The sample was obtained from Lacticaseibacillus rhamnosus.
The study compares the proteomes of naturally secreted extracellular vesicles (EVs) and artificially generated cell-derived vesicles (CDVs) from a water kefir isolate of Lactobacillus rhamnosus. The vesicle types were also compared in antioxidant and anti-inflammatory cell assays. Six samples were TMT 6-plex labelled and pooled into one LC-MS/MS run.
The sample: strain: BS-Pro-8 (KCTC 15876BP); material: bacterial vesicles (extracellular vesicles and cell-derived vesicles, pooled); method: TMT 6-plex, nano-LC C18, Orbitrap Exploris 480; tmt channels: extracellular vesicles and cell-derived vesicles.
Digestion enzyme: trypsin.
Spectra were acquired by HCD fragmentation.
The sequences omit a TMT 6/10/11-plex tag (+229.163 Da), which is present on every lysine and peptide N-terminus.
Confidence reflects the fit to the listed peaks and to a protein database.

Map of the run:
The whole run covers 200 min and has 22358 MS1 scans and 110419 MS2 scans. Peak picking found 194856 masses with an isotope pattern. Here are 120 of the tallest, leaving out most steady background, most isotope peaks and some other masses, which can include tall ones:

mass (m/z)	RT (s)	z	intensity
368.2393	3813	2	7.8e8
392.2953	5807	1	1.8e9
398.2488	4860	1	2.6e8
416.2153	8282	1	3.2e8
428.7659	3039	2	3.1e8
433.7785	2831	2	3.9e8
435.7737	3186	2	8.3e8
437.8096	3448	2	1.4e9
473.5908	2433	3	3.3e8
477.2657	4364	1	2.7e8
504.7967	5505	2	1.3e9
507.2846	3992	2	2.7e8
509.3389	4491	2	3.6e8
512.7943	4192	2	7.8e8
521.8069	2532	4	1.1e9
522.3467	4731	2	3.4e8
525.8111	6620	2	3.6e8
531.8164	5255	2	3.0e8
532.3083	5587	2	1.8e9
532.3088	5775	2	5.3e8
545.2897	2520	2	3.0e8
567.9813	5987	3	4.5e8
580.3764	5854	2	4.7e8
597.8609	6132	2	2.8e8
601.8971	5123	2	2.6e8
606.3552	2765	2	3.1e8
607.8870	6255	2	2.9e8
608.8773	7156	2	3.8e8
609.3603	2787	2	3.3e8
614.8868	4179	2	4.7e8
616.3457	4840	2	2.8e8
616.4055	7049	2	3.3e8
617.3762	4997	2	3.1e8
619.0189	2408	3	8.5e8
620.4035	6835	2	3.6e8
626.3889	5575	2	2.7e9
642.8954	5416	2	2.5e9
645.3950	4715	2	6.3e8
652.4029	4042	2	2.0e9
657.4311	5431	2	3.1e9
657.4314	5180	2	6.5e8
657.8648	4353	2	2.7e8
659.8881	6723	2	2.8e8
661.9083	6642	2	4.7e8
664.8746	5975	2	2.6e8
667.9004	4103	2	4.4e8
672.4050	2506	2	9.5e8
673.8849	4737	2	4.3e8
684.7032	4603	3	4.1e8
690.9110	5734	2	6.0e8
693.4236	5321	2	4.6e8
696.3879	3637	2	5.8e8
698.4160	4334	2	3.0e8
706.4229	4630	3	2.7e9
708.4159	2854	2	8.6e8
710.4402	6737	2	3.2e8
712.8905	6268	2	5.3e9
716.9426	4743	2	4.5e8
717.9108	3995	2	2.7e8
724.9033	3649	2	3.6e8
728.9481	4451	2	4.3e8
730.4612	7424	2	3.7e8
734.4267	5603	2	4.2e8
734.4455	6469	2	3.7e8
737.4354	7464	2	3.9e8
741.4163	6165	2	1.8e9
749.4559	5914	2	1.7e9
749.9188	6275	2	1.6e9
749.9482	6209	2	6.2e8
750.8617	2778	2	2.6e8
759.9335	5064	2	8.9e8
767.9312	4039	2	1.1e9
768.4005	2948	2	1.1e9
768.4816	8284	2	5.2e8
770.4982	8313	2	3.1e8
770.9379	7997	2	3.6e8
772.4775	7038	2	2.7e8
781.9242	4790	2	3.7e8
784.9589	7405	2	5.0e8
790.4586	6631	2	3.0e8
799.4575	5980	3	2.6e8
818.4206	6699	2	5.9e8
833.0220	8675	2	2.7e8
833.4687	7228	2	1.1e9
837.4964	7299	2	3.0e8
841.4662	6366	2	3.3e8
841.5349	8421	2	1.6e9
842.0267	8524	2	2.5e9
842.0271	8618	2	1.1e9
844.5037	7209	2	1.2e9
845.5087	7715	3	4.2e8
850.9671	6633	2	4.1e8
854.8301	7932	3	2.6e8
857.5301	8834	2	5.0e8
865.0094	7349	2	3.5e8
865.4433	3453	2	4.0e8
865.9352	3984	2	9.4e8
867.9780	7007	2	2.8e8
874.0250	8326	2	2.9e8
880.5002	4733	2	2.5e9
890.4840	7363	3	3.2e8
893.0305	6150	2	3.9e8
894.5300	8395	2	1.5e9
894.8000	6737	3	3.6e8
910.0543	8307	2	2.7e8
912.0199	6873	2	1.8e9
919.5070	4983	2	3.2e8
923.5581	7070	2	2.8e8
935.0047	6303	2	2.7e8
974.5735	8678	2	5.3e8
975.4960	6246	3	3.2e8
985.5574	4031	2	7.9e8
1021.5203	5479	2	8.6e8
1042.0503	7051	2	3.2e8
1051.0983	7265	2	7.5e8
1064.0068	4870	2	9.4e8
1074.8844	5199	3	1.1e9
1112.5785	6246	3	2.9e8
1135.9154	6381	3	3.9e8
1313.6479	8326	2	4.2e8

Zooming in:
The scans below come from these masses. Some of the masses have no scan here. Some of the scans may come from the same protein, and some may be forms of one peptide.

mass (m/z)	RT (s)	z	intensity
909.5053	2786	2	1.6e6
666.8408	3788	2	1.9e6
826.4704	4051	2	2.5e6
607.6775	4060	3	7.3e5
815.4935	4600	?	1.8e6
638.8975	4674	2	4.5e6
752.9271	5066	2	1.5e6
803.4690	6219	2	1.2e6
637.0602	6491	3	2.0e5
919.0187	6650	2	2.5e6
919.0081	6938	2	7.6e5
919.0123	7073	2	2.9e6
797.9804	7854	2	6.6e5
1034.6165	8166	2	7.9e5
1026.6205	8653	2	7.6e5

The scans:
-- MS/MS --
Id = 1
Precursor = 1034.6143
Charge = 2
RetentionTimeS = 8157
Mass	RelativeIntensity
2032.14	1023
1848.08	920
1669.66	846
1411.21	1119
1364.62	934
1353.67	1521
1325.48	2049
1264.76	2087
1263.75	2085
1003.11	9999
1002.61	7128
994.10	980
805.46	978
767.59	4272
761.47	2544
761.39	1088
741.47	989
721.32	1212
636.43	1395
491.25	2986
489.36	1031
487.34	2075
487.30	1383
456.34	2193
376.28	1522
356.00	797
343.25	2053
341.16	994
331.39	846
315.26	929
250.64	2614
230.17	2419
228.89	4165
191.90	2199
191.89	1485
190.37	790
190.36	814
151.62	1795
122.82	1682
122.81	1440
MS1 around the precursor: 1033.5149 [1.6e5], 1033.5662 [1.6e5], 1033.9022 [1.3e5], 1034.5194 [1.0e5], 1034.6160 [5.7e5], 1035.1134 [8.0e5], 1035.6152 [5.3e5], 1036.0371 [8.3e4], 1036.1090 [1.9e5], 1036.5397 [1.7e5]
Possible peptides:
1. LIM[Oxidation]TTPTTNLTFIK | probable, 90%
Fragment matches:
230.17: cleaved tag
315.26: a1+
343.25: b1+
376.28: y1+
456.34: b2+
489.36: y2+
636.43: y3+
741.47: b5-CH4SO+
805.46: b5+
1002.61: p-CH4SO++
1003.11: p-CH4SO++ iso1
1263.75: y9+
1264.76: y9+ iso1

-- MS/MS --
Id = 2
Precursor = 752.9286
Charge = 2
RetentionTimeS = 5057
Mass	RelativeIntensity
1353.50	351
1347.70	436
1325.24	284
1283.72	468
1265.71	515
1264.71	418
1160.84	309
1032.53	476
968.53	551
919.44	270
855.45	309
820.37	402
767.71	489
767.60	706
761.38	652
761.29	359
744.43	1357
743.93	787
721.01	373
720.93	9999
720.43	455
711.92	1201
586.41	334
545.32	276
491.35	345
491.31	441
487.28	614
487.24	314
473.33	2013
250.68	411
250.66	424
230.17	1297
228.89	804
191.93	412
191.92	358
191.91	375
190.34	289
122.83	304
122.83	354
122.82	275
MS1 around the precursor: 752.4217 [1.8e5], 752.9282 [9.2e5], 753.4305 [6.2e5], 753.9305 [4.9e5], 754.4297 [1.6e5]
Possible peptides: no reliable match

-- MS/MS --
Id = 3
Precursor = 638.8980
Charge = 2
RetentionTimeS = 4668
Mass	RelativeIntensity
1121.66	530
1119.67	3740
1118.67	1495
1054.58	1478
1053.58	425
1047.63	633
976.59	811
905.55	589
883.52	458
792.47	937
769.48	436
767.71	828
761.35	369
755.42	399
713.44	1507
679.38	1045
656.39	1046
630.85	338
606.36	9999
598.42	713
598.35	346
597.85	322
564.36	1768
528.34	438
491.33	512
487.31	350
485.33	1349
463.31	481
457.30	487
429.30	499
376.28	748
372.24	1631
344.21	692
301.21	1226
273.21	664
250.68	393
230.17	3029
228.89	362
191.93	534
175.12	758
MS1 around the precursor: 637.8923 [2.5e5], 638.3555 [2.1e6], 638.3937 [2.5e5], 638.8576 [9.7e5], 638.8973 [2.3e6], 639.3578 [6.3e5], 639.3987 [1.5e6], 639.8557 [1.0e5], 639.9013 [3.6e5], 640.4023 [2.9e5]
Possible peptides:
1. AALIDTSK | confident, 99%
Fragment matches:
230.17: cleaved tag
273.21: a1+
301.21: b1+
372.24: b2+
376.28: y1+
463.31: y2+
485.33: b3+
564.36: y3+
598.42: b4+
679.38: y4+
713.44: b5+
792.47: y5+
905.55: y6+
976.59: y7+

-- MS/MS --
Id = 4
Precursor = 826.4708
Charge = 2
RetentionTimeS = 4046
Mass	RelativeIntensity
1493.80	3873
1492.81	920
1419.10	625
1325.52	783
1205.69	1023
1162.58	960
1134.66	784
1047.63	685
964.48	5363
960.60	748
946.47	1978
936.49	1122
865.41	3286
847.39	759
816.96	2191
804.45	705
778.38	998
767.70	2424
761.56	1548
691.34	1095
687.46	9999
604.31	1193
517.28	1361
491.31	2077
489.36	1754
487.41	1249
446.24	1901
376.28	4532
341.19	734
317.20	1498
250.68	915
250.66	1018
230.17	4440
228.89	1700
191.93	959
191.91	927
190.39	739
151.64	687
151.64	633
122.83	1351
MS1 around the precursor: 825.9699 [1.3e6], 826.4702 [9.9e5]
Possible peptides:
1. SEASSSSVPTIK with an M+1 precursor | confident, 99%
Fragment matches:
230.17: cleaved tag
317.20: b1+
376.28: y1+
446.24: b2+
489.36: y2+
517.28: b3+
604.31: b4+
687.46: y4+
691.34: b5+
778.38: b6+
816.96: p-H2O++
847.39: b7-H2O+
865.41: b7+
936.49: a8+
946.47: b8-H2O+
960.60: y7+
964.48: b8+
1047.63: y8+
1134.66: y9+
1162.58: b10+
1205.69: y10+

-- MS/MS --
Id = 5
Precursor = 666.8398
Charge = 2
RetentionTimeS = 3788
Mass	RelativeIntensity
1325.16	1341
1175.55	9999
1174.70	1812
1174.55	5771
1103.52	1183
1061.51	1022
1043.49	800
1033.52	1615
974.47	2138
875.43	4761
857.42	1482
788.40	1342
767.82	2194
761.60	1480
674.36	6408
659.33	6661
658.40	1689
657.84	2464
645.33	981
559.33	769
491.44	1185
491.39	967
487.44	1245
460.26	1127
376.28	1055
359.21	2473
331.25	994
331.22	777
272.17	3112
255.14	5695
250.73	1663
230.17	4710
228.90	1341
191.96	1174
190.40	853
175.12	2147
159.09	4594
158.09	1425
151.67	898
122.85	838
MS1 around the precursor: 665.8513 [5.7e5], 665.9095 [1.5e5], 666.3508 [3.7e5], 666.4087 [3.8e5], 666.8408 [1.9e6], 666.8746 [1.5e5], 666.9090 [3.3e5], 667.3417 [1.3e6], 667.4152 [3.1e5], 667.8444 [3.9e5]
Possible peptides:
1. ETVDNSWPR | confident, 99%
Fragment matches:
158.09: y1-NH3+
159.09: W immonium
175.12: y1+
230.17: cleaved tag
255.14: y2-NH3+
272.17: y2+
331.22: a1+
359.21: b1+
460.26: b2+
559.33: b3+
657.84: p-H2O++
659.33: y5+
674.36: b4+
788.40: b5+
857.42: b6-H2O+
875.43: b6+
974.47: y8+
1033.52: a7+
1043.49: b7-H2O+
1061.51: b7+

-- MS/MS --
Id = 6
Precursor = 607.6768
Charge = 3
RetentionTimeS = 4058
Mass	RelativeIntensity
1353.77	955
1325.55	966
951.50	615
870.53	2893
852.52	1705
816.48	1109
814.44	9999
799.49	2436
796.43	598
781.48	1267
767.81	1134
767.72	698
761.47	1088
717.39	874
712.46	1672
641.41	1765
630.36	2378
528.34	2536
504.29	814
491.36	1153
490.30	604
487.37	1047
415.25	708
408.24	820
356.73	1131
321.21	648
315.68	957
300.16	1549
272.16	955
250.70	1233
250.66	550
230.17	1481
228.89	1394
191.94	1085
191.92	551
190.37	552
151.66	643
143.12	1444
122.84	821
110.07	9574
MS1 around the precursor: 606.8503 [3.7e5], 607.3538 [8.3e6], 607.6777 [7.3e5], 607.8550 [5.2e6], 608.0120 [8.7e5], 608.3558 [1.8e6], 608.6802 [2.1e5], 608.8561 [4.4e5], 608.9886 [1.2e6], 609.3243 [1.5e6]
Possible peptides:
1. NAIIASAHPSPLSASR | confident, 99%
Fragment matches:
110.07: H immonium
230.17: cleaved tag
272.16: internal IAS
315.68: y6++
415.25: b2+
504.29: b8++
528.34: b3+
630.36: y6+
641.41: b4+
712.46: b5+
717.39: y7+
781.48: b6-H2O+
796.43: y8-H2O+
799.49: b6+
814.44: y8+
852.52: b7-H2O+
870.53: b7+
951.50: y9+

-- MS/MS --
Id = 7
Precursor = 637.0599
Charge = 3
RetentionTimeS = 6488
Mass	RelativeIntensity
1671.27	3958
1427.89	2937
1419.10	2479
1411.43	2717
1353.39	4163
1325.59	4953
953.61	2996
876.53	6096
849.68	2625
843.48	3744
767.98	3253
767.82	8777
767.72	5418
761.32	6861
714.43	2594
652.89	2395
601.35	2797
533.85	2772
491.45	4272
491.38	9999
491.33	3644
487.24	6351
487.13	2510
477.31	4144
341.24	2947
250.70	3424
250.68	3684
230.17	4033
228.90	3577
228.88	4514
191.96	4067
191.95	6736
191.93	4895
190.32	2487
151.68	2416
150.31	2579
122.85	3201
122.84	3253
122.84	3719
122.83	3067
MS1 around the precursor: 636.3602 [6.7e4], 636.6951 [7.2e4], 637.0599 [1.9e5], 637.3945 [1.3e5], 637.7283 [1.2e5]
Possible peptides:
1. NTVGIEIPNLKPR | likely, 75%
Fragment matches:
230.17: cleaved tag
477.31: y6++
533.85: y7++
601.35: b4+
714.43: b5+
843.48: b6+
953.61: y6+

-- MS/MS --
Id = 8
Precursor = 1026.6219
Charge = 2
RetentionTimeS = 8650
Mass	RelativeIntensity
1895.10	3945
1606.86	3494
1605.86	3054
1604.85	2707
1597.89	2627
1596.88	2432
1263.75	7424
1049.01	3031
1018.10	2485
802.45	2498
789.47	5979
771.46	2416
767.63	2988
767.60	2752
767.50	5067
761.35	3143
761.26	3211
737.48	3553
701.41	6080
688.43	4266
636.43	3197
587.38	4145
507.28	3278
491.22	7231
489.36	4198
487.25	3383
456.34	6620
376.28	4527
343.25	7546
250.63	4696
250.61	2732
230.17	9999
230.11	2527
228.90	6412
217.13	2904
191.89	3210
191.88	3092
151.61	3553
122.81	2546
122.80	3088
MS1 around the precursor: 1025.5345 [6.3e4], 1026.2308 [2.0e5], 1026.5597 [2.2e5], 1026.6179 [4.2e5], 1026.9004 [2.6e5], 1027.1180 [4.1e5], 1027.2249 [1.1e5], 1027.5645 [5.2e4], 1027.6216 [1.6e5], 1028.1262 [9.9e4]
Relative to scan 1, the neutral mass is about 15.98 Da lighter. Shared peaks include scan 1's b1+, b2+, y1+, y2+, y3+ and y9+. Shifted by that mass: scan 1's b5+ to 789.47.
Possible peptides:
1. LIMTTPTTNLTFIK | probable, 90%
Fragment matches:
230.17: cleaved tag
343.25: b1+
376.28: y1+
456.34: b2+
489.36: y2+
587.38: b3+
636.43: y3+
688.43: b4+
737.48: y4+
771.46: b5-H2O+
789.47: b5+
1018.10: p-NH3++
1263.75: y9+
1596.88: y12+
1597.89: y12+ iso1

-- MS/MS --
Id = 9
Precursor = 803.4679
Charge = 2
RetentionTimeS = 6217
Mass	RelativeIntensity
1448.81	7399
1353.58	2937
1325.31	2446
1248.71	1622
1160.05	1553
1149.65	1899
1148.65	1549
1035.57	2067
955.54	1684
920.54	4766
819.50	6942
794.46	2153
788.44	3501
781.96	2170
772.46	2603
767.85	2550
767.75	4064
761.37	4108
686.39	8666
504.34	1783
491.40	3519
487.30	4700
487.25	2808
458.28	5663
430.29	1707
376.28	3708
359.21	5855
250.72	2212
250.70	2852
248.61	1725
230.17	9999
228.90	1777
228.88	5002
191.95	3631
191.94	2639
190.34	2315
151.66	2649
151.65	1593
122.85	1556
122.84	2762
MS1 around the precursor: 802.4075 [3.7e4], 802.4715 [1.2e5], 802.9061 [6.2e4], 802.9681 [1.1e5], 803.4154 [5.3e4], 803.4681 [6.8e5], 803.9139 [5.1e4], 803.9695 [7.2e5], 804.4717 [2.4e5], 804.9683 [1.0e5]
Possible peptides:
1. EVLDTPAFQK | confident, 99%
Fragment matches:
230.17: cleaved tag
359.21: b1+
376.28: y1+
430.29: a2+
458.28: b2+
487.30: y2-NH3+
504.34: y2+
686.39: b4+
794.46: p-H2O++
819.50: y5+
920.54: y6+
955.54: b7+
1035.57: y7+
1148.65: y8+
1149.65: y8+ iso1

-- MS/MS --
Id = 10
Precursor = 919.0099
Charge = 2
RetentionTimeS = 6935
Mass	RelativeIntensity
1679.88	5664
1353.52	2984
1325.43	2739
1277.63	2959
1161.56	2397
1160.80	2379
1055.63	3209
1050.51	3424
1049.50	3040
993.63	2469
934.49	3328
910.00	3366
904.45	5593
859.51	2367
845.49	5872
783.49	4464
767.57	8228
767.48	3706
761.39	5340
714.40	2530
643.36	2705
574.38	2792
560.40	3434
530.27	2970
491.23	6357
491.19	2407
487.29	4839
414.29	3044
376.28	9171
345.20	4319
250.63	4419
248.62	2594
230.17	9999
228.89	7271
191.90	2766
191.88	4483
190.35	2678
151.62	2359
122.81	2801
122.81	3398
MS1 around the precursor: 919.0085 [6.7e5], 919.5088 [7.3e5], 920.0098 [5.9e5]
Possible peptides:
1. N[Deamidated]GQLAGYDIDLAK | confident, 99%
Fragment matches:
230.17: cleaved tag
345.20: b1+
376.28: y1+
530.27: b3+
560.40: y3+
643.36: b4+
714.40: b5+
910.00: p-H2O++
934.49: b7+
1049.50: b8+
1050.51: b8+ iso1
1277.63: b10+

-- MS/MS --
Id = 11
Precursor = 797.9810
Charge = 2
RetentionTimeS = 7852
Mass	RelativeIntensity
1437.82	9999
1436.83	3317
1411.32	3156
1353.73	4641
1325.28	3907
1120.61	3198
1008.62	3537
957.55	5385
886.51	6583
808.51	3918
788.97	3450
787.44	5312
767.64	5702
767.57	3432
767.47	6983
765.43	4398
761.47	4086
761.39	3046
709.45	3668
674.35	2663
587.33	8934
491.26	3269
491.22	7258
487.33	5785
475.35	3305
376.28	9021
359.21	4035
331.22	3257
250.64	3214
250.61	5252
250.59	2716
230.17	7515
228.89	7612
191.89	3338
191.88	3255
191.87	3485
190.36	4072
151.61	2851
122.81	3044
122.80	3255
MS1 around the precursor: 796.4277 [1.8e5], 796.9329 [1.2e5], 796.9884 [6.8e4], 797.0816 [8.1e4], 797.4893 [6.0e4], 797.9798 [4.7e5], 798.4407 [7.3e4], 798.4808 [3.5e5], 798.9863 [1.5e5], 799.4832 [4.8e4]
Possible peptides:
1. EIDSIVAYVK | confident, 99%
Fragment matches:
230.17: cleaved tag
331.22: a1+
359.21: b1+
376.28: y1+
475.35: y2+
587.33: b3+
674.35: b4+
709.45: y4+
787.44: b5+
788.97: p-H2O++
808.51: y5+
886.51: b6+
957.55: b7+
1008.62: y7+
1120.61: b8+

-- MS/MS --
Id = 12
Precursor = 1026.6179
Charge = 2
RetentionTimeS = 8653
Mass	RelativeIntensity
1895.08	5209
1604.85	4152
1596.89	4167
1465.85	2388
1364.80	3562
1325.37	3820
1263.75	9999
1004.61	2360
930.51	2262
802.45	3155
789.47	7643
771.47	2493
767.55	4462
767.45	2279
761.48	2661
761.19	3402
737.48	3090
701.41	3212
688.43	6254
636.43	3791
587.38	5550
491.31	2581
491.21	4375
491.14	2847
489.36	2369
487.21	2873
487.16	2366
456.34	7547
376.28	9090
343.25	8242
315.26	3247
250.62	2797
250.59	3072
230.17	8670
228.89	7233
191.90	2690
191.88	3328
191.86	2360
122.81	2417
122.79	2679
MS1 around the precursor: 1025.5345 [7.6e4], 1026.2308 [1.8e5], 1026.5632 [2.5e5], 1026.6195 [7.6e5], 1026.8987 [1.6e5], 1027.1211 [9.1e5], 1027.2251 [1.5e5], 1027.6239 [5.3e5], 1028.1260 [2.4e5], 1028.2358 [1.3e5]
Same precursor as scan 8 and at about the same time. Shared peaks include that scan's b4+, b5+, y1+, y2+, y3+, y4+, y9+ and y12+.
Possible peptides:
1. LIMTTPTTNLTFIK | confident, 99%
Fragment matches:
230.17: cleaved tag
315.26: a1+
343.25: b1+
376.28: y1+
456.34: b2+
489.36: y2+
587.38: b3+
636.43: y3+
688.43: b4+
737.48: y4+
761.48: a5+
771.47: b5-H2O+
789.47: b5+
1263.75: y9+
1364.80: y10+
1465.85: y11+
1596.89: y12+
Likely also present: DLSGVTQTQISLPFISAGPNGPLHLER [z=3] - b5+ 701.41, b6+ 802.45, b7+ 930.51, y15+ 1604.85

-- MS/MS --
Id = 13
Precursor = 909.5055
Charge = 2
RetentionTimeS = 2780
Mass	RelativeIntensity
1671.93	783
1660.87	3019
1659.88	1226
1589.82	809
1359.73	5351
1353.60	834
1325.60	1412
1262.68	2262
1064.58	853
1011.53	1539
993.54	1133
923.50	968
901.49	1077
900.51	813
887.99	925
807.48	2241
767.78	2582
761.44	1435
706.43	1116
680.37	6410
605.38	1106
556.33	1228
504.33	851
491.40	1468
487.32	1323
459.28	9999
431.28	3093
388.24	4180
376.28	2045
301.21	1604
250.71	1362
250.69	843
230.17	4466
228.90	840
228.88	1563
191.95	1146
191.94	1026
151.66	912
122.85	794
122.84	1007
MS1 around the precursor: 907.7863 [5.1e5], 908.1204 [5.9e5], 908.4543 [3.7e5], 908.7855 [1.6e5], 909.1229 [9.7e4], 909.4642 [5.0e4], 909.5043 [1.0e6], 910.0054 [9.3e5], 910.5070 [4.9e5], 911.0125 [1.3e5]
Possible peptides:
1. ASAPPTAADTTTQK | confident, 99%
Fragment matches:
230.17: cleaved tag
301.21: b1+
376.28: y1+
388.24: b2+
431.28: a3+
459.28: b3+
504.33: y2+
556.33: b4+
605.38: y3+
680.37: y11++
706.43: y4+
807.48: y5+
900.51: p-H2O++
993.54: y7+
1011.53: b9+
1064.58: y8+
1262.68: y10+
1359.73: y11+

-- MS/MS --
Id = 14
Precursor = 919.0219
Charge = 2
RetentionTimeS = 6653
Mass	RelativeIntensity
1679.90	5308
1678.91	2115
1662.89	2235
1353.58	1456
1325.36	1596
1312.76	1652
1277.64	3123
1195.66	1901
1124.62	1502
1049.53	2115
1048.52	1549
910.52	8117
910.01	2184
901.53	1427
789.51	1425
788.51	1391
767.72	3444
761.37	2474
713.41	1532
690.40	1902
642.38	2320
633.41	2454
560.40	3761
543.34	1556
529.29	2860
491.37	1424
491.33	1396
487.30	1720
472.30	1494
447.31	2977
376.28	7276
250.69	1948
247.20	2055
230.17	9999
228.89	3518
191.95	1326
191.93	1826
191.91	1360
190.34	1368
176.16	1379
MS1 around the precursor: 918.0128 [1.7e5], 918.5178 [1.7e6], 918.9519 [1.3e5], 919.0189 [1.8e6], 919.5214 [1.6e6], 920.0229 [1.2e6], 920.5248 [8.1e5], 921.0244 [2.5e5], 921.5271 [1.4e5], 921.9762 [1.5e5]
Possible peptides:
1. NGQLAGYDIDLAK with an M+1 precursor | confident, 99%
Fragment matches:
230.17: cleaved tag
376.28: y1+
447.31: y2+
529.29: b3+
560.40: y3+
642.38: b4+
713.41: b5+
788.51: y5+
789.51: y5+ iso1
910.01: p-NH3++
910.52: p-NH3++ iso1
1048.52: b8+
1049.53: b8+ iso1

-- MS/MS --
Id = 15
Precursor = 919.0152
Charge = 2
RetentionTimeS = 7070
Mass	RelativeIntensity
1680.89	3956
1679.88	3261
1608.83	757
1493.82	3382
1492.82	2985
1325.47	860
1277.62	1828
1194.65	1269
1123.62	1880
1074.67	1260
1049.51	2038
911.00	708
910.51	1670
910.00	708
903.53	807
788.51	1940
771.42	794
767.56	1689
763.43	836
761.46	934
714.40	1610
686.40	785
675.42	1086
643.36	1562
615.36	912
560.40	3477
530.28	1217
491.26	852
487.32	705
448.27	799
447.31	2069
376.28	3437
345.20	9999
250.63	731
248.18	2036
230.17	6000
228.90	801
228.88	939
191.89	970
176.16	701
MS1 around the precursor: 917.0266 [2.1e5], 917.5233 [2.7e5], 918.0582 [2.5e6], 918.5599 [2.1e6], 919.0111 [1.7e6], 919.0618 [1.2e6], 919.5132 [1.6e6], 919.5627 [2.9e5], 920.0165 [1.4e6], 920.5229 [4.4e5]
Same precursor as scan 10, but 2 min later. Shared peaks include that scan's b1+, b3+, b4+, b5+, b8+, b10+, y1+ and y3+.
Possible peptides:
1. N[Deamidated]GQLAGYDIDLAK | confident, 99%
Fragment matches:
230.17: cleaved tag
345.20: b1+
376.28: y1+
447.31: y2+
530.28: b3+
560.40: y3+
615.36: a4+
643.36: b4+
675.42: y4+
686.40: a5+
714.40: b5+
771.42: b6+
788.51: y5+
903.53: y6+
910.00: p-H2O++
910.51: p-NH3++
1049.51: b8+
1123.62: y8+
1194.65: y9+
1277.62: b10+
1492.82: y12+
1493.82: y12+ iso1

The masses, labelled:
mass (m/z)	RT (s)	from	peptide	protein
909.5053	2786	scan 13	ASAPPTAADTTTQK	Flagellar hook-length control protein FliK (A0A0E3CRX8)
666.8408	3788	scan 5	ETVDNSWPR	Amino acid ABC transporter substrate-binding protein (A0AAP8J2U9)
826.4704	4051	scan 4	SEASSSSVPTIK with an M+1 precursor	Flagellar hook-length control protein FliK (A0A0E3CRX8)
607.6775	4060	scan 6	NAIIASAHPSPLSASR	ung
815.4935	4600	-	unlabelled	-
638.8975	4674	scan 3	AALIDTSK	ung
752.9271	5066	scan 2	unlabelled	-
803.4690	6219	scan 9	EVLDTPAFQK	DNA translocase FtsK (A0AAP8J261)
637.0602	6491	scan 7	NTVGIEIPNLKPR (uncertain)	DNA translocase FtsK (A0AAP8J261), if the peptide is right
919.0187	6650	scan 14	NGQLAGYDIDLAK with an M+1 precursor	Amino acid ABC transporter substrate-binding protein (A0AAP8J2U9)
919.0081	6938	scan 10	N[Deamidated]GQLAGYDIDLAK	Amino acid ABC transporter substrate-binding protein (A0AAP8J2U9)
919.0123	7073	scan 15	N[Deamidated]GQLAGYDIDLAK	Amino acid ABC transporter substrate-binding protein (A0AAP8J2U9)
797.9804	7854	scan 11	EIDSIVAYVK	DNA translocase FtsK (A0AAP8J261)
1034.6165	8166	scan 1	LIM[Oxidation]TTPTTNLTFIK	Flagellar hook-length control protein FliK (A0A0E3CRX8)
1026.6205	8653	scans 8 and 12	LIMTTPTTNLTFIK	Flagellar hook-length control protein FliK (A0A0E3CRX8)

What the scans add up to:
- Scans 1, 4, 8, 12 and 13: 3 peptides of Flagellar hook-length control protein FliK (CYJ91_11735, A0A0E3CRX8). These scans cover residues 30-43, 130-141 and 229-242 of its 302 residues.
- Scans 3 and 6: 2 peptides of Uracil-DNA glycosylase (ung, A0A0E3CQ11). These scans cover residues 171-194 of its 229 residues.
- Scans 5, 10, 14 and 15: 2 peptides of Amino acid ABC transporter substrate-binding protein (CYJ91_02950, A0AAP8J2U9). These scans cover residues 26-34 and 58-70 of its 270 residues.
- Scans 9 and 11: 2 peptides of DNA translocase FtsK (CYJ91_00625, A0AAP8J261). These scans cover residues 450-459 and 704-713 of its 806 residues. Scan 7 may belong here too.